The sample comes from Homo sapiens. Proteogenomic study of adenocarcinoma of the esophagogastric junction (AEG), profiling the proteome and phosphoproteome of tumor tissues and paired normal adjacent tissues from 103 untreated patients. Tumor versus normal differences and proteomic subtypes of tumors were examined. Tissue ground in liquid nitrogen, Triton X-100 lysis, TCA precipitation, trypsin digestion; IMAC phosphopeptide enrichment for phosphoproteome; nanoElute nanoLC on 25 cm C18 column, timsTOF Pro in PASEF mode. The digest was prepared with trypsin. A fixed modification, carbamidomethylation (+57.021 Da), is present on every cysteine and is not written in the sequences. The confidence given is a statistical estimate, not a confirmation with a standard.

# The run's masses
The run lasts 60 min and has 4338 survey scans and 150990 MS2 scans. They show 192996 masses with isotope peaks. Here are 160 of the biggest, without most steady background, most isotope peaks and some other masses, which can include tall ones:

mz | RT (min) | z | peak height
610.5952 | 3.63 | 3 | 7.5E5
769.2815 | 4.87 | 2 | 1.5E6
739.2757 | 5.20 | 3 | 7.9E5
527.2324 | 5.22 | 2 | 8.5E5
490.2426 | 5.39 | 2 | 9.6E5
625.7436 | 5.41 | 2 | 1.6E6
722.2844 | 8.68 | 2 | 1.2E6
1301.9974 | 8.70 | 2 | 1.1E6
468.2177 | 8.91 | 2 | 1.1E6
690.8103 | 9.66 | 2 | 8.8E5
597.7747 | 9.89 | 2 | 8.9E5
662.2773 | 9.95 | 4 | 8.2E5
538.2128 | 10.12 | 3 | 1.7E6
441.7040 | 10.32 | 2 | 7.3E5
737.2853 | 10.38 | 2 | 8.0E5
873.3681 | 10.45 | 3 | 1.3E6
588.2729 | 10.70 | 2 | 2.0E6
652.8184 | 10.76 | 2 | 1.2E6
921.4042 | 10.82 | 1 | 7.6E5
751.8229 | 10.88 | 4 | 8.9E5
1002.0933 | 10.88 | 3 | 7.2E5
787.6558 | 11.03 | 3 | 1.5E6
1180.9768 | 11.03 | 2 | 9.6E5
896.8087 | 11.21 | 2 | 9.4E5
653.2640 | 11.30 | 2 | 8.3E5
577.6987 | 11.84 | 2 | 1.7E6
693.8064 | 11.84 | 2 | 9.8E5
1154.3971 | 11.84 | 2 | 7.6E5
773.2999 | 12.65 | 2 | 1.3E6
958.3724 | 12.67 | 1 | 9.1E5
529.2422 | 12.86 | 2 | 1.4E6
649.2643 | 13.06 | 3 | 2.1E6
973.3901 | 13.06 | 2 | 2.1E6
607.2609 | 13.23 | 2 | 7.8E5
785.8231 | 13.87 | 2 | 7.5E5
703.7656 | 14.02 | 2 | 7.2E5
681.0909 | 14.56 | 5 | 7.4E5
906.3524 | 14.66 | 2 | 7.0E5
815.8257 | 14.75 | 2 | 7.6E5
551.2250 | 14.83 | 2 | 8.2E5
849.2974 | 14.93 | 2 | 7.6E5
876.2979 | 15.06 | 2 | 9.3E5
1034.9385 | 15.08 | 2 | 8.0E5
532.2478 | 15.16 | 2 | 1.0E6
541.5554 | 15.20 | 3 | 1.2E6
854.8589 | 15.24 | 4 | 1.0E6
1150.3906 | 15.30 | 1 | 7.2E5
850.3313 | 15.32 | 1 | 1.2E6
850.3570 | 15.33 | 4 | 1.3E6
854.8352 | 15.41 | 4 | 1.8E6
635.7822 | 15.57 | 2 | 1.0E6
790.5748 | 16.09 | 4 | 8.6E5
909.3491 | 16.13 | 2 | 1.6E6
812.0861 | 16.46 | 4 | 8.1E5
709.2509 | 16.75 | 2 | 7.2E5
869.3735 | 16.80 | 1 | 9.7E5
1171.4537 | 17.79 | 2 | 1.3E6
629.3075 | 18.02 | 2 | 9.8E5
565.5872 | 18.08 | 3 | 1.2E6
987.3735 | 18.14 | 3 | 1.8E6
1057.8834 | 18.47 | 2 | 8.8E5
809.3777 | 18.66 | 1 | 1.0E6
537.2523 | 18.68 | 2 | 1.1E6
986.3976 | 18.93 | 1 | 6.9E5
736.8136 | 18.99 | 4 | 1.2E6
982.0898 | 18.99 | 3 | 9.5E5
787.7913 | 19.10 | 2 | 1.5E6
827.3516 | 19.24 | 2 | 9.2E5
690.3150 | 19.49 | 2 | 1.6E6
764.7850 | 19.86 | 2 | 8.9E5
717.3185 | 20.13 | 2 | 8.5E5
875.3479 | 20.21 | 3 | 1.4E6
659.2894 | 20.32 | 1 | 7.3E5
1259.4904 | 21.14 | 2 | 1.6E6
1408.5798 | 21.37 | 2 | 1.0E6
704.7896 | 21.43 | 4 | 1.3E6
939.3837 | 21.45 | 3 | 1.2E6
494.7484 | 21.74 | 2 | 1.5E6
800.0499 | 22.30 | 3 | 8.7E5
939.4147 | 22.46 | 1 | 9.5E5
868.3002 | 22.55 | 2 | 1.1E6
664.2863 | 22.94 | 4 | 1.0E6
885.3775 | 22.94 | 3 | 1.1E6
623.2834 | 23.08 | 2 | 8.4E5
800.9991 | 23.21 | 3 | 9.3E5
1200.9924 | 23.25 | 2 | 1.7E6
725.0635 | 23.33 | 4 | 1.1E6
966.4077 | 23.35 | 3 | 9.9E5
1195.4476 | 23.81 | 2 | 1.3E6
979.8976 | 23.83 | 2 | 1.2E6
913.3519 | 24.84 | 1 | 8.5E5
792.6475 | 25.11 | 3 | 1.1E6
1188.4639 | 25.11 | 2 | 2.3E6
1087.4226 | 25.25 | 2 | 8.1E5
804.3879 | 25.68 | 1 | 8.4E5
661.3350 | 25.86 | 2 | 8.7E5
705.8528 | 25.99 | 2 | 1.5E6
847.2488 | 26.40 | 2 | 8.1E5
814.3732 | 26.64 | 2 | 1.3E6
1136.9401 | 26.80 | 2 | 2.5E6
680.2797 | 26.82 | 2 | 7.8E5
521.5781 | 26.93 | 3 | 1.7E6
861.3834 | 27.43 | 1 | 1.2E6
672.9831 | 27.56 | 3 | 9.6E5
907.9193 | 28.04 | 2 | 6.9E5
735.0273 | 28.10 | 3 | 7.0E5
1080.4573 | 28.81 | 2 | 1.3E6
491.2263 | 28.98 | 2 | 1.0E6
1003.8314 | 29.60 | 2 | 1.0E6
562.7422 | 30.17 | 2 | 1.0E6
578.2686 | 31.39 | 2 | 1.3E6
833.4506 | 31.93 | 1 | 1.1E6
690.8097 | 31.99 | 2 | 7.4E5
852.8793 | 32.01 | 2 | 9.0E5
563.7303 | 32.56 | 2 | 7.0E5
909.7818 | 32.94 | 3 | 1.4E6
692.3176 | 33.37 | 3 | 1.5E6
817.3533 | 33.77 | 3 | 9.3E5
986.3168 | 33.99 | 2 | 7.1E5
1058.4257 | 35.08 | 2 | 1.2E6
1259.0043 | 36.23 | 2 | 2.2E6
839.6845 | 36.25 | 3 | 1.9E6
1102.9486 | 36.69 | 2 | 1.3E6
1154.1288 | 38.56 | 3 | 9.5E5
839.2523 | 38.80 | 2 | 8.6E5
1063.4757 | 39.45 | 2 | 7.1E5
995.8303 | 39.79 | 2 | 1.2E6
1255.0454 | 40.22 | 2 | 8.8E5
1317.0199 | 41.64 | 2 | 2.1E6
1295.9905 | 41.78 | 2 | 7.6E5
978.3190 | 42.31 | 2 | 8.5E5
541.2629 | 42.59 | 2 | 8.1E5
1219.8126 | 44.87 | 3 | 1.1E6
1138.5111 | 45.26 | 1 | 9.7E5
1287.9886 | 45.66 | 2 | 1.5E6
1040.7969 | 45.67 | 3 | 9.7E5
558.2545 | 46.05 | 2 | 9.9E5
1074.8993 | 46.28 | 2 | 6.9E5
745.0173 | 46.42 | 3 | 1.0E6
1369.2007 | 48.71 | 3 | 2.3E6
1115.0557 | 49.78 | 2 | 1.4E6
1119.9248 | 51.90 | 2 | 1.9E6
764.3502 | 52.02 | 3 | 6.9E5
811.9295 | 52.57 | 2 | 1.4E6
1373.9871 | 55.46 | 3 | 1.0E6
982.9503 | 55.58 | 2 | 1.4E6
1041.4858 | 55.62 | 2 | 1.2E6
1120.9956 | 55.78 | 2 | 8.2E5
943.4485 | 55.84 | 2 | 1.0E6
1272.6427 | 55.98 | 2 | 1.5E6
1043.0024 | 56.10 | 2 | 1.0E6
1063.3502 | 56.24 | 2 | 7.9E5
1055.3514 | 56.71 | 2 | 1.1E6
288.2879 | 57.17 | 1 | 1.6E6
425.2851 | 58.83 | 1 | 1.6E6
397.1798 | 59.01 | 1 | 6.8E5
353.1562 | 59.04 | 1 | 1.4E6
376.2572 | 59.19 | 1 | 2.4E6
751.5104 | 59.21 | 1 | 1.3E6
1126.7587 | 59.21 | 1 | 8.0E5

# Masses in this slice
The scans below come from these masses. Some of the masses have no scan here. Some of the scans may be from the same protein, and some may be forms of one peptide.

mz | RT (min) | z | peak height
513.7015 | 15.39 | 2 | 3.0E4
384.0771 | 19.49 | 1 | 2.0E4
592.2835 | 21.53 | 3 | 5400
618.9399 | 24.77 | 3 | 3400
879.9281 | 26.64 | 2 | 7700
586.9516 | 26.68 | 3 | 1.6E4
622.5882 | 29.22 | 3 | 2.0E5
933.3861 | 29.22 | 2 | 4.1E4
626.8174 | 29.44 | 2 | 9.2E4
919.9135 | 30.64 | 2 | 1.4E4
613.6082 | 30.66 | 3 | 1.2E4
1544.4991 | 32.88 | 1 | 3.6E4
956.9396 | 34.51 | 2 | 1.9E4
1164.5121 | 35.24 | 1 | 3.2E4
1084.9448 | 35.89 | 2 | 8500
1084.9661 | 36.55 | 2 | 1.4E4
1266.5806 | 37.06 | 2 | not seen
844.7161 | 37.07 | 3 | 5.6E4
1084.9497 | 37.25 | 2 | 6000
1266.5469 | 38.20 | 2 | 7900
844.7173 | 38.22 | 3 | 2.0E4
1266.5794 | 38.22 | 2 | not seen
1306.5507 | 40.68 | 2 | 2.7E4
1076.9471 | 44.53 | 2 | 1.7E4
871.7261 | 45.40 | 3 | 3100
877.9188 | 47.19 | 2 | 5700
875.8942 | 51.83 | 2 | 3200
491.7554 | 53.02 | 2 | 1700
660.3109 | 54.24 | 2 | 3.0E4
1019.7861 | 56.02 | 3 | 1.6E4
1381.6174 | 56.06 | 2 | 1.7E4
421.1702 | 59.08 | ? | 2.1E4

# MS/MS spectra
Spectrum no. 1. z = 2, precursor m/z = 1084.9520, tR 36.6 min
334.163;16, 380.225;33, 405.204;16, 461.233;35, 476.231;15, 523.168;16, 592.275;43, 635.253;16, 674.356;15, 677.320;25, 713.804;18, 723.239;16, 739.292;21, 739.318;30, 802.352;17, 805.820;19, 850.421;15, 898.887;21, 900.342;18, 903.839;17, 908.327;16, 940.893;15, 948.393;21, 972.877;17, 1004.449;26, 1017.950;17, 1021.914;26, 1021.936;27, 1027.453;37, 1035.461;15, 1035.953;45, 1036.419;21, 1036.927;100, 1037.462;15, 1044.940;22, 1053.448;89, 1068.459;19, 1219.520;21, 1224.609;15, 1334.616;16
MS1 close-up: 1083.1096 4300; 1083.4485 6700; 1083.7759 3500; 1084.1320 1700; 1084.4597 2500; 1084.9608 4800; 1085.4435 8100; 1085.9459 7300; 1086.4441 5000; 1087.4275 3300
Fragment ions: [(461.233, "y5"), (592.275, "y6"), (739.318, "y7"), (1037.462, "y10-NH3"), (802.352, "b8-NH3"), (1219.520, "b12-H3PO4"), (1035.953, "parent-H3PO4^2+")]
Top hit: KSSLDSNSS[+79.9663]EMAIM[+15.9949]MGADAK [very low]; KSSLDS[+79.9663]NSSEMAIM[+15.9949]MGADAK [very low]; KSSLDSNS[+79.9663]SEMAIM[+15.9949]MGADAK [very low]; KS[+79.9663]SLDSNSSEMAIM[+15.9949]MGADAK [very low]

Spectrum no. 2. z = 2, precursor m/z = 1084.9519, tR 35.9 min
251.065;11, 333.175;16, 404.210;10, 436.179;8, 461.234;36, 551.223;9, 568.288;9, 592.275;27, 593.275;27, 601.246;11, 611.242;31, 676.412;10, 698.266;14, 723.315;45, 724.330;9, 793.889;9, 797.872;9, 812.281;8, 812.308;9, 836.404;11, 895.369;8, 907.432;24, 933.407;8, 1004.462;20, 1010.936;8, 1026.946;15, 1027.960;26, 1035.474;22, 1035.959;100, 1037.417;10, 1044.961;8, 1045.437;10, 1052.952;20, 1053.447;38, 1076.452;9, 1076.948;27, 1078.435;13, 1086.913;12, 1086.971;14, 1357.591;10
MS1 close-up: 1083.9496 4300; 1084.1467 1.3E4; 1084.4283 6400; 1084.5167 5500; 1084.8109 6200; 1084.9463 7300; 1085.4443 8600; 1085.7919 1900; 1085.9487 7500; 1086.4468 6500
Fragment ions: [(333.175, "y3"), (404.210, "y4"), (461.234, "y5"), (592.275, "y6"), (723.315, "y7"), (836.404, "y8"), (907.432, "y9"), (1357.591, "y13"), (611.242, "b5"), (698.266, "b6"), (812.308, "b7"), (1035.959, "parent-H3PO4^2+"), (1052.952, "parent-CH4SO^2+"), (1076.452, "parent-NH3^2+"), (1053.447, "parent-CH4SO^2+ M+1")]
Top hit: KS[+79.9663]SLDSNSSEM[+15.9949]AIMMGADAK [low]; KSS[+79.9663]LDSNSSEM[+15.9949]AIMMGADAK [low]

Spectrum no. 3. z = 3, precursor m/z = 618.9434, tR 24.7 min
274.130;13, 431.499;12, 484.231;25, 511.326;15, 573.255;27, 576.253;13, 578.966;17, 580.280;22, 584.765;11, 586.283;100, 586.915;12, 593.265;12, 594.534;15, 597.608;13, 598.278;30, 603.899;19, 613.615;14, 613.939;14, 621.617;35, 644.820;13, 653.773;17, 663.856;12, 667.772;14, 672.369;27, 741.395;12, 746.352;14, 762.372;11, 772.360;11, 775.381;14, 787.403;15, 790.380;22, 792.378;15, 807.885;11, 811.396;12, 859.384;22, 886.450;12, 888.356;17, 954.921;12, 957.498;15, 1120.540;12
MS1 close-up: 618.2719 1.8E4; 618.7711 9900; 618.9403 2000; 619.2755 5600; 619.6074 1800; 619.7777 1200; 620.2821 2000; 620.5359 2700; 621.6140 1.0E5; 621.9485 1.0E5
Fragment ions: [(672.369, "y6"), (484.231, "y8^2+"), (859.384, "y15^2+"), (573.255, "y15^3+"), (888.356, "b8"), (511.326, "y5-CH4SO"), (741.395, "y7-H3PO4"), (576.253, "b6-H3PO4"), (790.380, "b8-H3PO4"), (586.283, "parent-H3PO4^3+")]
Top hit: HPTGNS[+79.9663]ITKS[+79.9663]PPLM[+15.9949]AK [medium]; HPT[+79.9663]GNSITKS[+79.9663]PPLM[+15.9949]AK [very low]; HPTGNSIT[+79.9663]KS[+79.9663]PPLM[+15.9949]AK [very low]

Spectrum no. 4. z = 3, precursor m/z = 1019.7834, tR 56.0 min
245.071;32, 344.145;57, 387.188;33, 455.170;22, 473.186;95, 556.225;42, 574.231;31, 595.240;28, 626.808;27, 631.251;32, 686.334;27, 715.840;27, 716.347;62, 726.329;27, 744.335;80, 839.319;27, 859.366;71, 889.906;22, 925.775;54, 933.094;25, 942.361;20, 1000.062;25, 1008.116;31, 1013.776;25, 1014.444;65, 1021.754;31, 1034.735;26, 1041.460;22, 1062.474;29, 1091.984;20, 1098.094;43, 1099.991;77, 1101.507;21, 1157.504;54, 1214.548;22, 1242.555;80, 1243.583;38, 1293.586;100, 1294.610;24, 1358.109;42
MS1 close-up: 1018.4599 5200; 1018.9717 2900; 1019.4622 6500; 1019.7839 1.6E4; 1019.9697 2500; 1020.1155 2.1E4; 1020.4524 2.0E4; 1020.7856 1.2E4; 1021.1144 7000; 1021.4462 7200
Fragment ions: [(1099.991, "y20^2+"), (1157.504, "y21^2+"), (1242.555, "y23^2+"), (344.145, "b3"), (473.186, "b4"), (574.231, "b5"), (631.251, "b6"), (744.335, "b7"), (859.366, "b8"), (455.170, "b4-H2O"), (556.225, "b5-H2O"), (726.329, "b7-H2O"), (1013.776, "parent-H2O^3+"), (387.188, "int(VETG)")]
Top hit: EDVETGLDPLSLLATECTGGKT[+79.9663]PDSEDK [very low]; EDVETGLDPLSLLATECTGGKTPDS[+79.9663]EDK [very low]; EDVETGLDPLSLLATECT[+79.9663]GGKTPDSEDK [very low]

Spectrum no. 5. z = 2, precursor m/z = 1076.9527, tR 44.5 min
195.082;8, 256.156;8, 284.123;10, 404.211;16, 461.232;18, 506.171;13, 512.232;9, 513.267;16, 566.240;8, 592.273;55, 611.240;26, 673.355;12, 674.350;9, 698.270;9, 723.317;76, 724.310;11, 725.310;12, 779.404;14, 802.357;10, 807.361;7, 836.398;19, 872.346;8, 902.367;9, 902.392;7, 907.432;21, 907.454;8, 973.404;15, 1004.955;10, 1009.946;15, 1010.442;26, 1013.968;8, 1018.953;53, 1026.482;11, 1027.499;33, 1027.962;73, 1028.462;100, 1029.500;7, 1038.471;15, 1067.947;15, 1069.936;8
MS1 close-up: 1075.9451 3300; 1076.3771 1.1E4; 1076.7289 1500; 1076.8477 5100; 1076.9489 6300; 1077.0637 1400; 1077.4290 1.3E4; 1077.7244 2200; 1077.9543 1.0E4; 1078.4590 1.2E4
Fragment ions: [(404.211, "y4"), (461.232, "y5"), (592.273, "y6"), (723.317, "y7"), (836.398, "y8"), (907.432, "y9"), (1038.471, "y10"), (611.240, "b5"), (698.270, "b6"), (513.267, "b5-H3PO4"), (1027.962, "parent-H3PO4^2+"), (1067.947, "parent-H2O^2+"), (1028.462, "parent-H3PO4^2+ M+1")]
Top hit: KS[+79.9663]SLDSNSSEMAIMMGADAK [low]; KSS[+79.9663]LDSNSSEMAIMMGADAK [very low]

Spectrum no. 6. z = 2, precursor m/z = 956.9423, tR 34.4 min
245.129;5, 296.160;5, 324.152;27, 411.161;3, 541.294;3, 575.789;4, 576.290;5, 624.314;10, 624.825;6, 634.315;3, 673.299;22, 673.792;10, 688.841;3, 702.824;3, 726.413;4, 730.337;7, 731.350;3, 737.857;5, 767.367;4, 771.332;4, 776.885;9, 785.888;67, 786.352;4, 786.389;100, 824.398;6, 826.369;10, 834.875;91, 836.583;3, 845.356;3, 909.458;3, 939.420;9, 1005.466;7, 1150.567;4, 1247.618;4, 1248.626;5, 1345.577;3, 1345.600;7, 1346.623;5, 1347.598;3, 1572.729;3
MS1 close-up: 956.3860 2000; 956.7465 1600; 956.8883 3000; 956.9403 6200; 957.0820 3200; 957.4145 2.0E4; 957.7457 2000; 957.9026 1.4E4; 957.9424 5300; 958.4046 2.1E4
Fragment ions: [(411.161, "y3"), (767.367, "y6"), (824.398, "y7"), (939.420, "y8"), (1345.600, "y12"), (673.299, "y12^2+"), (786.352, "y14^2+"), (834.875, "y15^2+"), (245.129, "b2"), (541.294, "y5-H3PO4"), (726.413, "y7-H3PO4"), (1150.567, "y11-H3PO4"), (575.789, "y11-H3PO4^2+"), (1247.618, "y12-H3PO4"), (624.314, "y12-H3PO4^2+"), (688.841, "y13-H3PO4^2+"), (785.888, "y15-H3PO4^2+"), (786.389, "b15-H3PO4^2+"), (826.369, "b15-H2O^2+"), (324.152, "int(PPE)"), (576.290, "y11-H3PO4^2+ M+1"), (1248.626, "y12-H3PO4 M+1")]
Top hit: IMPPEPPPDDGKDLS[+79.9663]PK [high]

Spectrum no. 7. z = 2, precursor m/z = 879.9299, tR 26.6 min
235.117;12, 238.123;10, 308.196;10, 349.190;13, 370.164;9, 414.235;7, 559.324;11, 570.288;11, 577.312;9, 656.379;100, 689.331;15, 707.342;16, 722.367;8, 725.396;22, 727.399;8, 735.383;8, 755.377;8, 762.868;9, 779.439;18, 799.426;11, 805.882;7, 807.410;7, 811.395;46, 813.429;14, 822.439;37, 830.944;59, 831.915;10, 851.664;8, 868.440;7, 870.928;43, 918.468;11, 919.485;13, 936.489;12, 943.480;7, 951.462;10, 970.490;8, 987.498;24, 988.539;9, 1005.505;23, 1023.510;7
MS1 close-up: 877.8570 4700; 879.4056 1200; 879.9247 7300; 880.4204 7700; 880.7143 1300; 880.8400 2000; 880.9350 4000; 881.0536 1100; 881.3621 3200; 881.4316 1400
Fragment ions: [(349.190, "y3"), (559.324, "y5"), (656.379, "y6"), (951.462, "y8"), (762.868, "y14^2+"), (811.395, "y15^2+"), (235.117, "b2"), (707.342, "b7"), (936.489, "b9"), (725.396, "y7-H3PO4"), (689.331, "b7-H2O"), (918.468, "b9-H2O"), (1005.505, "b10-H3PO4"), (722.367, "b14-H3PO4^2+"), (830.944, "parent-H3PO4^2+"), (870.928, "parent-H2O^2+"), (308.196, "int(PPL)"), (570.288, "int(PTGNSI)")]
Top hit: HPTGNSITKS[+79.9663]PPLMAK [high]

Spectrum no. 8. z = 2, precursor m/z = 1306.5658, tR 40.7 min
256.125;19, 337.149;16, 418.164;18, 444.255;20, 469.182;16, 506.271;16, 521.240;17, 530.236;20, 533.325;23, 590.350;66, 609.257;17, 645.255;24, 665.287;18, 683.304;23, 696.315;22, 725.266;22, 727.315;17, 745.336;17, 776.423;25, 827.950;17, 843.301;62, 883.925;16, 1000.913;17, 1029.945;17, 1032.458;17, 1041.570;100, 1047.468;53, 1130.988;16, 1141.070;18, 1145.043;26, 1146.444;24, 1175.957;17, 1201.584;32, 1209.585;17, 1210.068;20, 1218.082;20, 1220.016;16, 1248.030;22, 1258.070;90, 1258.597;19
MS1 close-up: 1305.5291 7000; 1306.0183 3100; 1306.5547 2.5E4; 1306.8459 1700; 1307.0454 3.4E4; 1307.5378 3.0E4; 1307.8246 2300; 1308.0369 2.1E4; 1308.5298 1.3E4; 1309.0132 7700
Fragment ions: [(533.325, "y5"), (590.350, "y6"), (776.423, "y7"), (1041.570, "y10"), (843.301, "b7"), (1146.444, "b10-H3PO4"), (725.266, "int(PEPHS[+79.9663]P)")]
Top hit: HS[+79.9663]QPSPEPHS[+79.9663]PTEPPAWGSSIVK [low]; HSQPS[+79.9663]PEPHS[+79.9663]PTEPPAWGSSIVK [very low]

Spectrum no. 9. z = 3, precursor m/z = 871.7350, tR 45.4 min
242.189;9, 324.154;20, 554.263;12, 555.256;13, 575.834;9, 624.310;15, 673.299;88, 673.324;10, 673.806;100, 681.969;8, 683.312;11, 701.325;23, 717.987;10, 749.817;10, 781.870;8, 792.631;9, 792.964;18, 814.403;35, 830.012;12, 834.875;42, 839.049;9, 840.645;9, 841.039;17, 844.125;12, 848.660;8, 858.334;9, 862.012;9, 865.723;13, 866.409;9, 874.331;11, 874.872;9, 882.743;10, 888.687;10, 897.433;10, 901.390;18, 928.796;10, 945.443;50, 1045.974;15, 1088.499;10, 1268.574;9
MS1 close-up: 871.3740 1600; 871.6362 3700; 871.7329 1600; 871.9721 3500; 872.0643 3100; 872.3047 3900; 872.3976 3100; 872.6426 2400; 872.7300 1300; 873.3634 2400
Relative to scan 6, this peptide measures about 700.31 Da heavier. Recurring here: that scan's y12^2+ and y15^2+. Shifted by that mass: scan 6's b2 to 945.443 (b8 here).
Fragment ions: [(673.299, "y12^2+"), (834.875, "y15^2+"), (701.325, "b6"), (814.403, "b7"), (945.443, "b8"), (1268.574, "b11"), (624.310, "y12-H3PO4^2+"), (683.312, "b6-H2O"), (673.324, "a6"), (865.723, "parent-H2O^3+"), (324.154, "int(PPE)"), (673.806, "y12^2+ M+1")]
Top hit: SEHTVFIMPPEPPPDDGKDLS[+79.9663]PK [low]

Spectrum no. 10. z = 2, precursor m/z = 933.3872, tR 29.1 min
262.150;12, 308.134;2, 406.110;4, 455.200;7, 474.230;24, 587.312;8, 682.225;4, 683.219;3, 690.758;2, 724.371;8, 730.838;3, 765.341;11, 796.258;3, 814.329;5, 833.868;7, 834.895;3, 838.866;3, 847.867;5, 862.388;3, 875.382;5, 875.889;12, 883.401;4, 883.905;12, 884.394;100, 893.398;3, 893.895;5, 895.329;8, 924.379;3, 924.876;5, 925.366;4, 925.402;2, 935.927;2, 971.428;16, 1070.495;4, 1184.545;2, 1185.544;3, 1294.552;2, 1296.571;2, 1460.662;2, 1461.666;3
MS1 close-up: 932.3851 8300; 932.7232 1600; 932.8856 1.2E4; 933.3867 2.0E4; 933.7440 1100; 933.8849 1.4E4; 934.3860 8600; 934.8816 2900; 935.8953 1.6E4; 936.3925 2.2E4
Fragment ions: [(262.150, "y2"), (474.230, "y4"), (587.312, "y5"), (724.371, "y6"), (884.394, "y7"), (971.428, "y8"), (1070.495, "y9"), (1184.545, "y10"), (1460.662, "y12"), (730.838, "y12^2+"), (814.329, "y13^2+"), (406.110, "b3"), (682.225, "b5"), (796.258, "b6"), (895.329, "b7"), (1296.571, "y11-NH3"), (765.341, "y13-H3PO4^2+"), (833.868, "y14-H3PO4^2+"), (308.134, "b3-H3PO4"), (455.200, "b4-H3PO4"), (1294.552, "b11-H3PO4"), (924.379, "parent-H2O^2+"), (924.876, "parent-NH3^2+"), (1185.544, "y10 M+1"), (1461.666, "y12 M+1")]
Top hit: THS[+79.9663]FENVSCHLPDSR [high]

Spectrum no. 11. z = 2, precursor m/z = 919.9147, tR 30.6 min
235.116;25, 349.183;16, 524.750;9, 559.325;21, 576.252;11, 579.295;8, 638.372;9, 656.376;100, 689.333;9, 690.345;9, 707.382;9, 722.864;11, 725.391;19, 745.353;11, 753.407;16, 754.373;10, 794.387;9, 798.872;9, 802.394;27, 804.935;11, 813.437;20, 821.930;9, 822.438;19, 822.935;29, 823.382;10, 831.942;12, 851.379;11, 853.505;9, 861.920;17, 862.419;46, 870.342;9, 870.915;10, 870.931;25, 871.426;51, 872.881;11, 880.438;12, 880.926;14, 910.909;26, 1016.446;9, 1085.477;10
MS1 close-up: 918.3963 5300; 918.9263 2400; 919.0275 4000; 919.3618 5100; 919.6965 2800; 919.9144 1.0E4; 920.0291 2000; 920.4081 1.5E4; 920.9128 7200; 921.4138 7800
Relative to scan 7, the neutral mass is about 79.97 Da heavier. Shared peaks include scan 7's b2, y3, y5 and y6. Moved by the same mass, divided by the ion's charge: scan 7's b9 to 1016.446, y15^2+ to 851.379.
Fragment ions: [(349.183, "y3"), (559.325, "y5"), (656.376, "y6"), (823.382, "y7"), (851.379, "y15^2+"), (235.116, "b2"), (1016.446, "b9"), (725.391, "y7-H3PO4"), (802.394, "y15-H3PO4^2+"), (576.252, "b6-H3PO4"), (689.333, "b7-H3PO4"), (870.342, "b8-H2O"), (1085.477, "b10-H3PO4"), (870.931, "parent-H3PO4^2+"), (910.909, "parent-H2O^2+"), (871.426, "parent-H3PO4^2+ M+1")]
Top hit: HPTGNS[+79.9663]ITKS[+79.9663]PPLMAK [medium]; HPT[+79.9663]GNSITKS[+79.9663]PPLMAK [very low]

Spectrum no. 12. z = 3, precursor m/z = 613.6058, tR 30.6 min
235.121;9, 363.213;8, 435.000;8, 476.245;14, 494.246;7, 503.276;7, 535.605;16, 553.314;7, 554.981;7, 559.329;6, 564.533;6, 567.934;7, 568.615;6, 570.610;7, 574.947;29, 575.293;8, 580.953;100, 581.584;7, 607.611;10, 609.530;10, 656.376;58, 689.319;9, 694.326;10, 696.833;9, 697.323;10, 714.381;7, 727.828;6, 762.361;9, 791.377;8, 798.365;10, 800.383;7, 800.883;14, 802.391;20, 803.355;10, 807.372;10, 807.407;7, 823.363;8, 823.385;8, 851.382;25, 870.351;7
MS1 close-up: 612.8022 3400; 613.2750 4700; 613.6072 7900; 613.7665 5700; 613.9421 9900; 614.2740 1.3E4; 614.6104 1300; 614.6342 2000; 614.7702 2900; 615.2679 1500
Relative to scan 7, the neutral mass is about 79.95 Da heavier. Shared peaks include scan 7's b2, y5 and y6. Moved by the same mass, divided by the ion's charge: scan 7's y15^2+ to 851.382.
Fragment ions: [(559.329, "y5"), (656.376, "y6"), (823.385, "y7"), (476.245, "y8^2+"), (851.382, "y15^2+"), (567.934, "y15^3+"), (235.121, "b2"), (363.213, "y7-H3PO4^2+"), (802.391, "y15-H3PO4^2+"), (870.351, "b8-H2O"), (696.833, "b13-H3PO4^2+"), (762.361, "b14-H3PO4^2+"), (580.953, "parent-H3PO4^3+"), (607.611, "parent-H2O^3+")]
Top hit: HPTGNS[+79.9663]ITKS[+79.9663]PPLMAK [medium]; HPT[+79.9663]GNSITKS[+79.9663]PPLMAK [very low]; HPTGNSIT[+79.9663]KS[+79.9663]PPLMAK [very low]

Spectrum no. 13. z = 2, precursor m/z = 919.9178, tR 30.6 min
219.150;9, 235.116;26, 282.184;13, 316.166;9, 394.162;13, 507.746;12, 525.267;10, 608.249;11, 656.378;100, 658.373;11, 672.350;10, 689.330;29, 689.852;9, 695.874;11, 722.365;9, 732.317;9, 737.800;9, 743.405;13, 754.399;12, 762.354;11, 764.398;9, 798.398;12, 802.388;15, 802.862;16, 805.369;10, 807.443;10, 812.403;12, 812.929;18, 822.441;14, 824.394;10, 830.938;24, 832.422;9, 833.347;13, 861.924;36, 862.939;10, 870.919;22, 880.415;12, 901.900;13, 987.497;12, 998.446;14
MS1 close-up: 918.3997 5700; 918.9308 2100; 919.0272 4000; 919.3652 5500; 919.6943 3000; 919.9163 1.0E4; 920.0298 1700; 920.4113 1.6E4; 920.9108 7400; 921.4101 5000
Fragment ions: [(656.378, "y6"), (802.862, "y14^2+"), (235.116, "b2"), (805.369, "y7-H2O"), (802.388, "y15-H3PO4^2+"), (689.330, "b7-H3PO4"), (998.446, "b9-H2O"), (762.354, "b14-H3PO4^2+"), (870.919, "parent-H3PO4^2+")]
Top hit: HPTGNS[+79.9663]ITKS[+79.9663]PPLMAK [very low]; HPTGNS[+79.9663]IT[+79.9663]KSPPLMAK [very low]; HPT[+79.9663]GNSIT[+79.9663]KSPPLMAK [very low]; HPT[+79.9663]GNSITKS[+79.9663]PPLMAK [very low]

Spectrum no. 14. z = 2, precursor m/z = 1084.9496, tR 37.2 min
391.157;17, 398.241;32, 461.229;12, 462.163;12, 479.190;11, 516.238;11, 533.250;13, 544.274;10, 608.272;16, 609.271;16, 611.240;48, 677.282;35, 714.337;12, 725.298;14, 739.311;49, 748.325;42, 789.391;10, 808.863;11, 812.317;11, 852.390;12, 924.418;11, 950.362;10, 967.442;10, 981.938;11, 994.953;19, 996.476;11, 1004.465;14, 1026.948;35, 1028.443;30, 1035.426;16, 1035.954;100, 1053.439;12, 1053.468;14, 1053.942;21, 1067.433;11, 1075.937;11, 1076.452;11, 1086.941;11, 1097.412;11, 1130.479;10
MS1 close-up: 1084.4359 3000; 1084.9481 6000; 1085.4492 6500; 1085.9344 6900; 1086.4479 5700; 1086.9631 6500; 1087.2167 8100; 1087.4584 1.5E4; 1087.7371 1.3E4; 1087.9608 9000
Fragment ions: [(461.229, "y5"), (608.272, "y6"), (739.311, "y7"), (852.390, "y8"), (611.240, "b5"), (812.317, "b7"), (544.274, "y6-CH4SO"), (398.241, "b4-H3PO4"), (479.190, "b4-NH3"), (714.337, "b7-H3PO4"), (1097.412, "b10-H2O"), (1035.954, "parent-H3PO4^2+"), (1075.937, "parent-H2O^2+"), (1076.452, "parent-NH3^2+")]
Top hit: KS[+79.9663]SLDSNSSEMAIMM[+15.9949]GADAK [low]; KSS[+79.9663]LDSNSSEMAIMM[+15.9949]GADAK [very low]

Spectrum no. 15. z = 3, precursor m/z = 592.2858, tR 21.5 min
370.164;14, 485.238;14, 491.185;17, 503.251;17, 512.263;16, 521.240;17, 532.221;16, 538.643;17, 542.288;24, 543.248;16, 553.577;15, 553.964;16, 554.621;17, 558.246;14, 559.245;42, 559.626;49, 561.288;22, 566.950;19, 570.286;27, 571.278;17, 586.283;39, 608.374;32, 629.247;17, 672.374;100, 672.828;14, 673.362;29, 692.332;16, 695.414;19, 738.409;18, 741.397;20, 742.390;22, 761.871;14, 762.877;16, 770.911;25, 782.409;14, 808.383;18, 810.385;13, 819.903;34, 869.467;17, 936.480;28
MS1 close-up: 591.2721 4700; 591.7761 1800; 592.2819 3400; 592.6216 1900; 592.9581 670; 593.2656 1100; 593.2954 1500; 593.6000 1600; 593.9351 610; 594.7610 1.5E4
Fragment ions: [(672.374, "y6"), (808.383, "b8"), (936.480, "b9"), (608.374, "y6-CH4SO"), (741.397, "y7-H3PO4"), (761.871, "y14-H2O^2+"), (810.385, "y15-H2O^2+"), (503.251, "b10-H3PO4^2+"), (543.248, "b10-H2O^2+"), (559.626, "parent-H3PO4^3+"), (586.283, "parent-H2O^3+"), (570.286, "int(PTGNSI)")]
Top hit: HPTGNSITKS[+79.9663]PPLM[+15.9949]AK [low]

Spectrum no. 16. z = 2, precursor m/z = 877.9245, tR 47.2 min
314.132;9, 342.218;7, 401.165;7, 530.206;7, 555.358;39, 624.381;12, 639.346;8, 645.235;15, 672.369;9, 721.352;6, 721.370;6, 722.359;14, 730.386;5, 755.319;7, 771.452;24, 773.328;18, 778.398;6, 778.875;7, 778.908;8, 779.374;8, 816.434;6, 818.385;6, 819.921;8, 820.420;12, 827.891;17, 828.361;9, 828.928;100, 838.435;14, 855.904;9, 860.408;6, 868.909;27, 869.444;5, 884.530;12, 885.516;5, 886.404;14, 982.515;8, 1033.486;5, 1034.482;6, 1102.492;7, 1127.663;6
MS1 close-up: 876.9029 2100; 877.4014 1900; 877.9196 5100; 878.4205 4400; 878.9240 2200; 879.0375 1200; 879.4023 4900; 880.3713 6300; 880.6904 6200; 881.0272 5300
Fragment ions: [(555.358, "y5"), (722.359, "y6"), (869.444, "y7"), (982.515, "y8"), (721.352, "y12^2+"), (778.875, "y13^2+"), (314.132, "b3"), (401.165, "b4"), (530.206, "b5"), (645.235, "b6"), (773.328, "b7"), (886.404, "b8"), (1033.486, "b9"), (342.218, "y3-NH3"), (624.381, "y6-H3PO4"), (771.452, "y7-H3PO4"), (884.530, "y8-H3PO4"), (1127.663, "y10-H3PO4"), (672.369, "y12-H3PO4^2+"), (778.398, "y14-H3PO4^2+"), (818.385, "y14-H2O^2+"), (755.319, "b7-H2O"), (1102.492, "b10-H3PO4"), (828.928, "parent-H3PO4^2+"), (868.909, "parent-H2O^2+"), (779.374, "y13^2+ M+1"), (1034.482, "b9 M+1")]
Top hit: TPDSEDKLFS[+79.9663]PVIAR [high]

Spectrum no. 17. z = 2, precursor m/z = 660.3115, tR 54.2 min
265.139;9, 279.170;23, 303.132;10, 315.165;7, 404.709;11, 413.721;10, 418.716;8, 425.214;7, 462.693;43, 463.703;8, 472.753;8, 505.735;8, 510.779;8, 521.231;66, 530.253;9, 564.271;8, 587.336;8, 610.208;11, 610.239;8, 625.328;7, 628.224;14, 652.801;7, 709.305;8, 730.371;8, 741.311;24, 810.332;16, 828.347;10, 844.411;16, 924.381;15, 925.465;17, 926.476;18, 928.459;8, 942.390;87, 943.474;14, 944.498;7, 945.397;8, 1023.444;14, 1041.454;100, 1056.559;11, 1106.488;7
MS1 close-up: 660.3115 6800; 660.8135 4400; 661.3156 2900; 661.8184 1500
Fragment ions: [(279.170, "y2"), (628.224, "b6"), (741.311, "b7"), (828.347, "b8"), (942.390, "b9"), (1041.454, "b10"), (521.231, "b10^2+"), (530.253, "b6-H3PO4"), (610.208, "b6-H2O"), (730.371, "b8-H3PO4"), (810.332, "b8-H2O"), (844.411, "b9-H3PO4"), (924.381, "b9-H2O"), (462.693, "b9-H2O^2+"), (943.474, "b10-H3PO4"), (1023.444, "b10-H2O"), (1056.559, "b11-H3PO4"), (315.165, "int(ISN)")]
Top hit: KSS[+79.9663]TGSISNVLF [very low]; KS[+79.9663]STGSISNVLF [very low]; KSST[+79.9663]GSISNVLF [very low]; KSSTGS[+79.9663]ISNVLF [very low]

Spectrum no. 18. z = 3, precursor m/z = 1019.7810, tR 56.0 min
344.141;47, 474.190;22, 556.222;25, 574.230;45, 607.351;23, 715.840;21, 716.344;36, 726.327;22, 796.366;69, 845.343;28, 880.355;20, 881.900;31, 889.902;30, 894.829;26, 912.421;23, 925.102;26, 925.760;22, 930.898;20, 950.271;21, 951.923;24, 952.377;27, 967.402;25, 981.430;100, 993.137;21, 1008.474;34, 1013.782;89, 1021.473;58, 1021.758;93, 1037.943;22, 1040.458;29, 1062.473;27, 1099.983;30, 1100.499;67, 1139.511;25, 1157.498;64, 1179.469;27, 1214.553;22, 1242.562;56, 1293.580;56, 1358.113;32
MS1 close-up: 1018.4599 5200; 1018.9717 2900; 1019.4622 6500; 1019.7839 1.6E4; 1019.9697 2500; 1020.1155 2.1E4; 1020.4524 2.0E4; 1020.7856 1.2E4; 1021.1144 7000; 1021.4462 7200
Fragment ions: [(1099.983, "y20^2+"), (1157.498, "y21^2+"), (1242.562, "y23^2+"), (344.141, "b3"), (574.230, "b5"), (556.222, "b5-H2O"), (726.327, "b7-H2O"), (1013.782, "parent-H2O^3+")]
Top hit: EDVETGLDPLSLLATECTGGKT[+79.9663]PDSEDK [low]; EDVETGLDPLSLLATECTGGKTPDS[+79.9663]EDK [very low]

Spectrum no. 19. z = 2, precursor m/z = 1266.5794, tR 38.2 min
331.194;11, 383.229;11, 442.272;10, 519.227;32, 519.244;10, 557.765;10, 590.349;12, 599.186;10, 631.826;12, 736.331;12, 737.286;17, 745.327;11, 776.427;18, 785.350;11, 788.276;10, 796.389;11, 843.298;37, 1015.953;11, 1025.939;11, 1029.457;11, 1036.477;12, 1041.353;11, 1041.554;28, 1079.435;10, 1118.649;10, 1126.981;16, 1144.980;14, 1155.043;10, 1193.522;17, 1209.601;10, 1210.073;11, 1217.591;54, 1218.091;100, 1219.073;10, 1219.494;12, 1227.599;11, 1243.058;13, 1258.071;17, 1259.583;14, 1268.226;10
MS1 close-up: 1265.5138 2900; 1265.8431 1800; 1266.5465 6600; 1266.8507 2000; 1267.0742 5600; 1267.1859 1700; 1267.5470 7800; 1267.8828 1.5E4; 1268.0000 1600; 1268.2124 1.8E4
Fragment ions: [(590.349, "y6"), (776.427, "y7"), (843.298, "b7"), (1193.522, "b22^2+"), (519.227, "b5-H3PO4"), (745.327, "b7-H3PO4"), (737.286, "b13-H2O^2+"), (1217.591, "parent-H3PO4^2+"), (1258.071, "parent-NH3^2+"), (1218.091, "parent-H3PO4^2+ M+1")]
Top hit: HSQPS[+79.9663]PEPHSPTEPPAWGSSIVK [low]; HS[+79.9663]QPSPEPHSPTEPPAWGSSIVK [very low]; HSQPSPEPHS[+79.9663]PTEPPAWGSSIVK [very low]

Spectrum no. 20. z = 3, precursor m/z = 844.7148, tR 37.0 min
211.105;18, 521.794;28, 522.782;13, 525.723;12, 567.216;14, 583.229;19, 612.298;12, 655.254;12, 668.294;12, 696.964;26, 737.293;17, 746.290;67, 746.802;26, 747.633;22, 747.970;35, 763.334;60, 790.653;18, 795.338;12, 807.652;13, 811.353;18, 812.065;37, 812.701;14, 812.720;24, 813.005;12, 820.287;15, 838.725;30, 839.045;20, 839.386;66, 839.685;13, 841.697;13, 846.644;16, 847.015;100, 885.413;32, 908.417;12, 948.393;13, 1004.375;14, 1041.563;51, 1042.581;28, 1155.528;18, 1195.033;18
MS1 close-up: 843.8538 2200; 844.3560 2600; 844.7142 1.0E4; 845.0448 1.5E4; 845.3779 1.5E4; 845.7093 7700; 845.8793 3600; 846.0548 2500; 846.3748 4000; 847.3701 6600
Fragment ions: [(1041.563, "y10"), (885.413, "y16^2+"), (763.334, "b7"), (746.290, "b13^2+"), (737.293, "b13-H2O^2+"), (812.065, "parent-H3PO4^3+"), (838.725, "parent-H2O^3+"), (839.045, "parent-NH3^3+")]
Top hit: HSQPSPEPHS[+79.9663]PTEPPAWGSSIVK [low]

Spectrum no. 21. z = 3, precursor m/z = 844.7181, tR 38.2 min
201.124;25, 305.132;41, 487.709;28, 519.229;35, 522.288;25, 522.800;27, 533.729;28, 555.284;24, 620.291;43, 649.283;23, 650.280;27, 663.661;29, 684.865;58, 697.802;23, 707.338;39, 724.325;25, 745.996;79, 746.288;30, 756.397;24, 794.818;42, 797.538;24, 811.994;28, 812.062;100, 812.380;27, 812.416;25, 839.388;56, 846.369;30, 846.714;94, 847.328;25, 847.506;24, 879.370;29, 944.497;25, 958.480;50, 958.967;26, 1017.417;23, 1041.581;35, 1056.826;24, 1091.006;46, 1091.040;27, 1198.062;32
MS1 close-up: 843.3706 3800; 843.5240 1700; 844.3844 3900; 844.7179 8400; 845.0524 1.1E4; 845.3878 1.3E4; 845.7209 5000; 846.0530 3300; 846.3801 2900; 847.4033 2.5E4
Fragment ions: [(1041.581, "y10"), (684.865, "y13^2+"), (958.480, "y18^2+"), (1198.062, "y22^2+"), (746.288, "b13^2+"), (794.818, "b14^2+"), (519.229, "b5-H3PO4"), (533.729, "b10-H3PO4^2+"), (812.062, "parent-H3PO4^3+")]
Top hit: HSQPS[+79.9663]PEPHSPTEPPAWGSSIVK [very low]; HS[+79.9663]QPSPEPHSPTEPPAWGSSIVK [very low]

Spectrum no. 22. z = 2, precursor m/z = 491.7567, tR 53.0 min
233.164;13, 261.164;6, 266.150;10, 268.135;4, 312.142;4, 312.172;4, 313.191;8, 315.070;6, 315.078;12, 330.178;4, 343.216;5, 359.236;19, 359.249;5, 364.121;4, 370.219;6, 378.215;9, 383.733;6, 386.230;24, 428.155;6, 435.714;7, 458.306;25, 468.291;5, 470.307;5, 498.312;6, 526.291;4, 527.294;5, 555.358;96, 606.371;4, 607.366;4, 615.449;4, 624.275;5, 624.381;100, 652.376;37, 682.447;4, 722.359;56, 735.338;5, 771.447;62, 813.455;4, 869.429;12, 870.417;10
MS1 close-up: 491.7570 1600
Against scan 16, the neutral mass is about 772.34 Da lighter. The peaks in common include that scan's y5, y6 and y7.
Fragment ions: [(359.236, "y3"), (458.306, "y4"), (555.358, "y5"), (722.359, "y6"), (869.429, "y7"), (261.164, "b2"), (428.155, "b3"), (624.275, "b5"), (624.381, "y6-H3PO4"), (771.447, "y7-H3PO4"), (386.230, "y7-H3PO4^2+"), (330.178, "b3-H3PO4"), (526.291, "b5-H3PO4"), (233.164, "a2"), (315.070, "int(FS[+79.9663])")]
Top hit: LFS[+79.9663]PVIAR [high]

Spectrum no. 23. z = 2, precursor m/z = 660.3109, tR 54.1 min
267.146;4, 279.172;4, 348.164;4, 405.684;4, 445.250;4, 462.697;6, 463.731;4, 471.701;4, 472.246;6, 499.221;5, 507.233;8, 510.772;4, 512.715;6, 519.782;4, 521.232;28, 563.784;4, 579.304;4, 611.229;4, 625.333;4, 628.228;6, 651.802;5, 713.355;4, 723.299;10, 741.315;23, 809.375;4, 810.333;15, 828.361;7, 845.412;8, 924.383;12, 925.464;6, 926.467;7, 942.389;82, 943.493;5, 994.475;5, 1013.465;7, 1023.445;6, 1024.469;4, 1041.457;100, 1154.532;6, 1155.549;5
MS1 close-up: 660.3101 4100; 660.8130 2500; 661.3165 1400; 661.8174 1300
Fragment ions: [(279.172, "y2"), (579.304, "y5"), (628.228, "b6"), (741.315, "b7"), (828.361, "b8"), (942.389, "b9"), (471.701, "b9^2+"), (1041.457, "b10"), (521.232, "b10^2+"), (1154.532, "b11"), (723.299, "b7-H2O"), (810.333, "b8-H2O"), (924.383, "b9-H2O"), (462.697, "b9-H2O^2+"), (943.493, "b10-H3PO4"), (1023.445, "b10-H2O"), (472.246, "b10-H3PO4^2+"), (512.715, "b10-NH3^2+"), (1013.465, "a10"), (651.802, "parent-NH3^2+")]
Top hit: KSS[+79.9663]TGSISNVLF [low]; KS[+79.9663]STGSISNVLF [very low]; KSST[+79.9663]GSISNVLF [very low]; KSSTGS[+79.9663]ISNVLF [very low]

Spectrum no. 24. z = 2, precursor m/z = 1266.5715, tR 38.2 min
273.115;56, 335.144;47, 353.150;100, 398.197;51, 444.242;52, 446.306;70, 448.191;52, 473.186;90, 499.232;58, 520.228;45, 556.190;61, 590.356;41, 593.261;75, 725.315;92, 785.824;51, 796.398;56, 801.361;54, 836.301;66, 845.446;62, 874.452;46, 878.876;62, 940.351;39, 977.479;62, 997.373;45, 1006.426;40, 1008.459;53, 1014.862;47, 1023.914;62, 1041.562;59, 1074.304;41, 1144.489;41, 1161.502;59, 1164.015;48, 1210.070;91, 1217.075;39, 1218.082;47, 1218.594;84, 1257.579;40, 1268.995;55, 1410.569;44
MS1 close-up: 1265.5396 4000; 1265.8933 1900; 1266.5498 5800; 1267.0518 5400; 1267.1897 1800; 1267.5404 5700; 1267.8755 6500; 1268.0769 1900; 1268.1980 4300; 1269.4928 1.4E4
Fragment ions: [(446.306, "y4"), (590.356, "y6"), (1041.562, "y10"), (845.446, "y16^2+"), (940.351, "b8"), (878.876, "b16^2+"), (335.144, "b3-H3PO4"), (785.824, "b14-H2O^2+"), (1257.579, "parent-H2O^2+"), (499.232, "int(PAWGS)")]
Top hit: HS[+79.9663]QPSPEPHSPTEPPAWGSSIVK [low]; HSQPS[+79.9663]PEPHSPTEPPAWGSSIVK [very low]; HSQPSPEPHS[+79.9663]PTEPPAWGSSIVK [very low]

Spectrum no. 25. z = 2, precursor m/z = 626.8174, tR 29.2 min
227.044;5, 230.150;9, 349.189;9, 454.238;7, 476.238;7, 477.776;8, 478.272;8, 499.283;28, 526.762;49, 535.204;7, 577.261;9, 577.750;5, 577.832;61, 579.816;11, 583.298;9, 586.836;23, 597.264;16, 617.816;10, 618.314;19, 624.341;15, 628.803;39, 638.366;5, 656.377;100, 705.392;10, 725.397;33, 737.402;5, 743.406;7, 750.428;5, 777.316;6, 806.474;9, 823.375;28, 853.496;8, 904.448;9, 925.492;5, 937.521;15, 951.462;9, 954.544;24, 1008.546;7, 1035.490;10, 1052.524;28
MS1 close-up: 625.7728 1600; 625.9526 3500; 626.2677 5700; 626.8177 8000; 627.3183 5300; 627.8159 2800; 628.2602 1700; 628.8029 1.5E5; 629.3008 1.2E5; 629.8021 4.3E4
Compared with scan 7, this peptide measures about 506.22 Da lighter. The peaks in common include that scan's y3, y6 and y8.
Fragment ions: [(349.189, "y3"), (656.377, "y6"), (823.375, "y7"), (951.462, "y8"), (476.238, "y8^2+"), (1052.524, "y9"), (526.762, "y9^2+"), (583.298, "y10^2+"), (597.264, "b5"), (904.448, "b8"), (1035.490, "b9"), (725.397, "y7-H3PO4"), (853.496, "y8-H3PO4"), (954.544, "y9-H3PO4"), (477.776, "y9-H3PO4^2+"), (499.283, "b5-H3PO4"), (806.474, "b8-H3PO4"), (937.521, "b9-H3PO4"), (1008.546, "b10-H3PO4"), (577.832, "parent-H3PO4^2+"), (617.816, "parent-H2O^2+"), (230.150, "int(TK)")]
Top hit: SITKS[+79.9663]PPLMAK [high]

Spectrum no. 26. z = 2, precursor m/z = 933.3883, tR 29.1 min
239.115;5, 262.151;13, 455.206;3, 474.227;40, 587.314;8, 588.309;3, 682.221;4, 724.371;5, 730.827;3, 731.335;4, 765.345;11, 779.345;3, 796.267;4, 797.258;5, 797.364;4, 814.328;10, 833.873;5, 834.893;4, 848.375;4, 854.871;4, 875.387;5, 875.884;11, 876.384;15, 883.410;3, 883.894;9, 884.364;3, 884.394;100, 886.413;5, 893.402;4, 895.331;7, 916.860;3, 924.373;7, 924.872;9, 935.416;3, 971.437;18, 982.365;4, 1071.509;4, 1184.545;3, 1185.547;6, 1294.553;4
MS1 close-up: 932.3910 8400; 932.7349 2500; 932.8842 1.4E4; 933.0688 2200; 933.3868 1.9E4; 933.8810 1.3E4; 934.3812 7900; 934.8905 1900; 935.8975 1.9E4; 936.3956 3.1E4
Same precursor as scan 10 and at about the same time. Recurring here: scan 10's y4, y5, y6, y7, y8, y10, y12^2+ and y13^2+.
Fragment ions: [(262.151, "y2"), (474.227, "y4"), (587.314, "y5"), (724.371, "y6"), (884.394, "y7"), (971.437, "y8"), (1184.545, "y10"), (730.827, "y12^2+"), (814.328, "y13^2+"), (239.115, "b2"), (682.221, "b5"), (796.267, "b6"), (895.331, "b7"), (982.365, "b8"), (765.345, "y13-H3PO4^2+"), (833.873, "y14-H3PO4^2+"), (455.206, "b4-H3PO4"), (797.364, "b7-H3PO4"), (1294.553, "b11-H3PO4"), (924.373, "parent-H2O^2+"), (924.872, "parent-NH3^2+"), (731.335, "y12^2+ M+1")]
Top hit: THS[+79.9663]FENVSCHLPDSR [high]

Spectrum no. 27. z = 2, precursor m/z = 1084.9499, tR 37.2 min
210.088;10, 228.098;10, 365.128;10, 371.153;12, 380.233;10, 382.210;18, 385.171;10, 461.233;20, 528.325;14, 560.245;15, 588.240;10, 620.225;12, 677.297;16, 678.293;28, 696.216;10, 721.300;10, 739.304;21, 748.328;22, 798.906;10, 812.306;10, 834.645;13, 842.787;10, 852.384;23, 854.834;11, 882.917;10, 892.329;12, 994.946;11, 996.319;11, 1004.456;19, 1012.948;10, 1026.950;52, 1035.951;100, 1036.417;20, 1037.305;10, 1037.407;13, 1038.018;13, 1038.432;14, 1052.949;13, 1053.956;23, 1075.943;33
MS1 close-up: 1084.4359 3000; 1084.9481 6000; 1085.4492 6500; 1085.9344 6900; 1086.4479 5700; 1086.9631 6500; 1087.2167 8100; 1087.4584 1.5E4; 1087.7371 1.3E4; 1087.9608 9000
Fragment ions: [(461.233, "y5"), (739.304, "y7"), (852.384, "y8"), (812.306, "b7"), (854.834, "b15^2+"), (721.300, "y7-H2O"), (365.128, "b3-H2O"), (1035.951, "parent-H3PO4^2+"), (1075.943, "parent-H2O^2+")]
Top hit: KS[+79.9663]SLDSNSSEMAIMM[+15.9949]GADAK [very low]; KS[+79.9663]SLDSNSSEMAIM[+15.9949]MGADAK [very low]; KSS[+79.9663]LDSNSSEMAIM[+15.9949]MGADAK [very low]; KSSLDS[+79.9663]NSSEMAIM[+15.9949]MGADAK [very low]

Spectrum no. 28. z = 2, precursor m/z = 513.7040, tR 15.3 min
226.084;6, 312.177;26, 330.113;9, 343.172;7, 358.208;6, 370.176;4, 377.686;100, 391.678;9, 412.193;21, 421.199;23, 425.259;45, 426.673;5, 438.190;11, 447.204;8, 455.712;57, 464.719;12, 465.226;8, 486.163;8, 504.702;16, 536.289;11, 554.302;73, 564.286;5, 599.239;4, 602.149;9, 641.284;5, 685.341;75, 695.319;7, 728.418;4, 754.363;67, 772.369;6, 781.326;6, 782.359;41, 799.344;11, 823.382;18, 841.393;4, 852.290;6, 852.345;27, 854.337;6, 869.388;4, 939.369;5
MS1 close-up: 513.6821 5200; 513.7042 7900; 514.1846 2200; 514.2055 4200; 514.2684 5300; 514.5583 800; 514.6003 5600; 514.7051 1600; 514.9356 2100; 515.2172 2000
Fragment ions: [(312.177, "y2"), (425.259, "y3"), (554.302, "y4"), (685.341, "y5"), (343.172, "y5^2+"), (852.345, "y6"), (426.673, "y6^2+"), (939.369, "y7"), (602.149, "b5"), (852.290, "b7"), (536.289, "y4-H2O"), (754.363, "y6-H3PO4"), (377.686, "y6-H3PO4^2+"), (841.393, "y7-H3PO4"), (421.199, "y7-H3PO4^2+"), (464.719, "parent-H3PO4^2+"), (504.702, "parent-H2O^2+")]
Top hit: SSS[+79.9663]MELHR [high]

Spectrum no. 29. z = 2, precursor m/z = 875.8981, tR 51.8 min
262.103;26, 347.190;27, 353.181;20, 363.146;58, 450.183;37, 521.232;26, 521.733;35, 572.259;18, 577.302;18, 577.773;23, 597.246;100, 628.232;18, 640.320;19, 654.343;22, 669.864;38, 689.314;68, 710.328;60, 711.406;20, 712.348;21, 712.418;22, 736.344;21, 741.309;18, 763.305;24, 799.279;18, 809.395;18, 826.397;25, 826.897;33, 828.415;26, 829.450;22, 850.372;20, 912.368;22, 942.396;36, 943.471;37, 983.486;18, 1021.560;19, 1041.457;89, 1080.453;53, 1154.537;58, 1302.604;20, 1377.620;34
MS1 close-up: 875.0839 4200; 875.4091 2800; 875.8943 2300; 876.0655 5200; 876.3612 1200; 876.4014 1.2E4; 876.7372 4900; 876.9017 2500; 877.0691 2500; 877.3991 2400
Fragment ions: [(262.103, "y2"), (363.146, "y3"), (450.183, "y4"), (597.246, "y5"), (710.328, "y6"), (809.395, "y7"), (628.232, "b6"), (741.309, "b7"), (942.396, "b9"), (1041.457, "b10"), (521.232, "b10^2+"), (1154.537, "b11"), (577.773, "b11^2+"), (943.471, "b10-H3PO4"), (736.344, "b14-H2O^2+"), (826.897, "parent-H3PO4^2+")]
Top hit: KSSTGS[+79.9663]ISNVLFSTQD [very low]; KSS[+79.9663]TGSISNVLFSTQD [very low]; KS[+79.9663]STGSISNVLFSTQD [very low]; KSST[+79.9663]GSISNVLFSTQD [very low]

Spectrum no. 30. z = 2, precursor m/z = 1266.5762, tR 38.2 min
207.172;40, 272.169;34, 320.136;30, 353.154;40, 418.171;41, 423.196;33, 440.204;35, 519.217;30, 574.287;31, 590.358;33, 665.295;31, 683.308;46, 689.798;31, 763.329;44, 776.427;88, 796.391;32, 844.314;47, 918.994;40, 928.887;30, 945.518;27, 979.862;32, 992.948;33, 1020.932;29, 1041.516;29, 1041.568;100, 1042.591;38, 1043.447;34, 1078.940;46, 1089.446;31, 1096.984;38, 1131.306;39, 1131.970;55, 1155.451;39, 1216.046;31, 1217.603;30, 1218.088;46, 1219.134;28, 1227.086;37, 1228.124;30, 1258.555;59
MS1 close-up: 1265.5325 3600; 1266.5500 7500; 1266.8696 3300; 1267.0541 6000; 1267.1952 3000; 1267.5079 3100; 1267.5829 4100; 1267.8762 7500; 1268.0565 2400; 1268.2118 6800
Fragment ions: [(590.358, "y6"), (776.427, "y7"), (1041.568, "y10"), (353.154, "b3"), (763.329, "b7"), (1041.516, "y20-H3PO4^2+"), (1078.940, "b20-NH3^2+"), (1217.603, "parent-H3PO4^2+"), (418.171, "int(WGSS)")]
Top hit: HSQPSPEPHS[+79.9663]PTEPPAWGSSIVK [low]

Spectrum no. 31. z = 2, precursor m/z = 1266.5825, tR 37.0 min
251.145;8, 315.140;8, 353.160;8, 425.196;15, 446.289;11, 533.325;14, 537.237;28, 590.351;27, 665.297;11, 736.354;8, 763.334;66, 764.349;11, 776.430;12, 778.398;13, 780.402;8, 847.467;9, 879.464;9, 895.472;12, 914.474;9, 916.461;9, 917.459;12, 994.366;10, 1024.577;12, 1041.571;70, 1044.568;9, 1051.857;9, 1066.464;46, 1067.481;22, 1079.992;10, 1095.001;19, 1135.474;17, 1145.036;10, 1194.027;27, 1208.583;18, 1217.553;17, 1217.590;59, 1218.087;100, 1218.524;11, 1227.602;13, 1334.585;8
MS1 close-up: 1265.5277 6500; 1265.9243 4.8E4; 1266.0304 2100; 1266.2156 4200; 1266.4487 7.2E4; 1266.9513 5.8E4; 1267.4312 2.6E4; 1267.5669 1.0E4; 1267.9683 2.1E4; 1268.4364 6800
Fragment ions: [(446.289, "y4"), (533.325, "y5"), (590.351, "y6"), (776.430, "y7"), (847.467, "y8"), (1041.571, "y10"), (353.160, "b3"), (537.237, "b5"), (763.334, "b7"), (1066.464, "b10-H3PO4"), (1095.001, "b21-H3PO4^2+"), (1135.474, "b21-NH3^2+"), (1217.590, "parent-H3PO4^2+"), (1218.087, "parent-H3PO4^2+ M+1")]
Top hit: HSQPSPEPHS[+79.9663]PTEPPAWGSSIVK [fairly high]; HSQPSPEPHSPT[+79.9663]EPPAWGSSIVK [very low]

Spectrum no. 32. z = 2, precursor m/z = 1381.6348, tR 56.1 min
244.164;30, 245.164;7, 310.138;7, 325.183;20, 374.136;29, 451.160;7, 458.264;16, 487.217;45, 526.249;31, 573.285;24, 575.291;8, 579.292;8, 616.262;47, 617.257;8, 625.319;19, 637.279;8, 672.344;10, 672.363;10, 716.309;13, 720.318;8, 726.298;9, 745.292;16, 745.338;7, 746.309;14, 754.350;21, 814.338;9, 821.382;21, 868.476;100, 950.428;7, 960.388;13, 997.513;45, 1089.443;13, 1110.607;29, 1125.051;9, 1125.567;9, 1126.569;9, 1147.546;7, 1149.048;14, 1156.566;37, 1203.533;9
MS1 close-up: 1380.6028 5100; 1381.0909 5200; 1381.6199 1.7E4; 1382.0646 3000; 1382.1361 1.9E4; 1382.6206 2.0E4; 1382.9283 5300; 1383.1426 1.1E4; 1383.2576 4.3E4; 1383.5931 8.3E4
Fragment ions: [(244.164, "y2"), (458.264, "y4"), (573.285, "y5"), (672.363, "y6"), (868.476, "y8"), (997.513, "y9"), (1110.607, "y10"), (1156.566, "y20^2+"), (451.160, "b4"), (1147.546, "y20-H2O^2+"), (374.136, "int(PEM[+15.9949])"), (526.249, "int(PVVDD)"), (616.262, "int(PEM[+15.9949]LE)"), (625.319, "int(PVVDDV)")]
Top hit: S[+79.9663]SPVPEM[+15.9949]LEESQELLEPVVDDVPK [low]; SS[+79.9663]PVPEM[+15.9949]LEESQELLEPVVDDVPK [low]

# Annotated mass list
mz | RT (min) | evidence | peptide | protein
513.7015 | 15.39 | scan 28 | SSS[+79.9663]MELHR | DENND4C
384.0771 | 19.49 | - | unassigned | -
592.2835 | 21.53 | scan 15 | HPTGNSITKS[+79.9663]PPLM[+15.9949]AK (uncertain) | DENND4C, if the peptide is right
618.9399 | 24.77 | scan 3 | HPTGNS[+79.9663]ITKS[+79.9663]PPLM[+15.9949]AK (site uncertain) | DENND4C
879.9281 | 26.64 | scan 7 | HPTGNSITKS[+79.9663]PPLMAK | DENND4C
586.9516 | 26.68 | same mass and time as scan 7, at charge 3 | HPTGNSITKS[+79.9663]PPLMAK | DENND4C
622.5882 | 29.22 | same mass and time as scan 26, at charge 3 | THS[+79.9663]FENVSCHLPDSR | DENND4C
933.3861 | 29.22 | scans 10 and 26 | THS[+79.9663]FENVSCHLPDSR | DENND4C
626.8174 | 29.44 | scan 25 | SITKS[+79.9663]PPLMAK | DENND4C
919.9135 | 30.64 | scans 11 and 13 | HPTGNS[+79.9663]ITKS[+79.9663]PPLMAK (site uncertain) | DENND4C
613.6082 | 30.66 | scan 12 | HPTGNS[+79.9663]ITKS[+79.9663]PPLMAK (site uncertain) | DENND4C
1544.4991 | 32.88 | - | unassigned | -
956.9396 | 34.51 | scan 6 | IMPPEPPPDDGKDLS[+79.9663]PK | DENND4C
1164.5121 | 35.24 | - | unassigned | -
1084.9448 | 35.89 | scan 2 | KS[+79.9663]SLDSNSSEM[+15.9949]AIMMGADAK (site uncertain) | DENND4C
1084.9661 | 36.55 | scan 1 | KSSLDSNSS[+79.9663]EMAIM[+15.9949]MGADAK (only a guess) | DENND4C, if the peptide is right
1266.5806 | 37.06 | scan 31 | HSQPSPEPHS[+79.9663]PTEPPAWGSSIVK (site uncertain) | DENND4C
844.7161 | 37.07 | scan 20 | HSQPSPEPHS[+79.9663]PTEPPAWGSSIVK (uncertain) | DENND4C, if the peptide is right
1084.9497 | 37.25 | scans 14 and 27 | KS[+79.9663]SLDSNSSEMAIMM[+15.9949]GADAK (only a guess) | DENND4C, if the peptide is right
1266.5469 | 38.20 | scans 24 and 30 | HSQPSPEPHS[+79.9663]PTEPPAWGSSIVK (uncertain) | DENND4C, if the peptide is right
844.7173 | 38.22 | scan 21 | HSQPS[+79.9663]PEPHSPTEPPAWGSSIVK (only a guess) | DENND4C, if the peptide is right
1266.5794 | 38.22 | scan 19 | HSQPS[+79.9663]PEPHSPTEPPAWGSSIVK (site uncertain) | DENND4C
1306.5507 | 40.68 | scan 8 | HS[+79.9663]QPSPEPHS[+79.9663]PTEPPAWGSSIVK (site uncertain) | DENND4C
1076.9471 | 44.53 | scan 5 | KS[+79.9663]SLDSNSSEMAIMMGADAK (site uncertain) | DENND4C
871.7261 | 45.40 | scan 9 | SEHTVFIMPPEPPPDDGKDLS[+79.9663]PK (uncertain) | DENND4C, if the peptide is right
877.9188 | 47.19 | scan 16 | TPDSEDKLFS[+79.9663]PVIAR | DENND4C
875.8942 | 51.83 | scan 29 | KSSTGS[+79.9663]ISNVLFSTQD (site uncertain) | DENND4C
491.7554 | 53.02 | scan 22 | LFS[+79.9663]PVIAR | DENND4C
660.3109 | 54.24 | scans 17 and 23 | KSS[+79.9663]TGSISNVLF (site uncertain) | DENND4C
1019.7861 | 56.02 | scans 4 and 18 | EDVETGLDPLSLLATECTGGKT[+79.9663]PDSEDK (only a guess) | DENND4C, if the peptide is right
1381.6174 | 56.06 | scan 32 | S[+79.9663]SPVPEM[+15.9949]LEESQELLEPVVDDVPK (site uncertain) | DENND4C
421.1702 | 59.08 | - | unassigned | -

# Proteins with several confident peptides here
- Scans 2, 3, 5, 6, 7, 8, 10, 11, 12, 16, 17, 19, 22, 23, 24, 25, 26, 28, 29, 31 and 32: 12 peptides of DENN domain-containing protein 4C (DENND4C, Q5VZ89). These scans cover residues 689-705, 732-747, 964-986, 998-1013, 1059-1078, 1097-1111, 1125-1148, 1216-1230 and 1250-1257 of its 1909 residues. Scans 1, 4, 9, 13, 14, 15, 18, 20, 21, 27 and 30 may belong here too.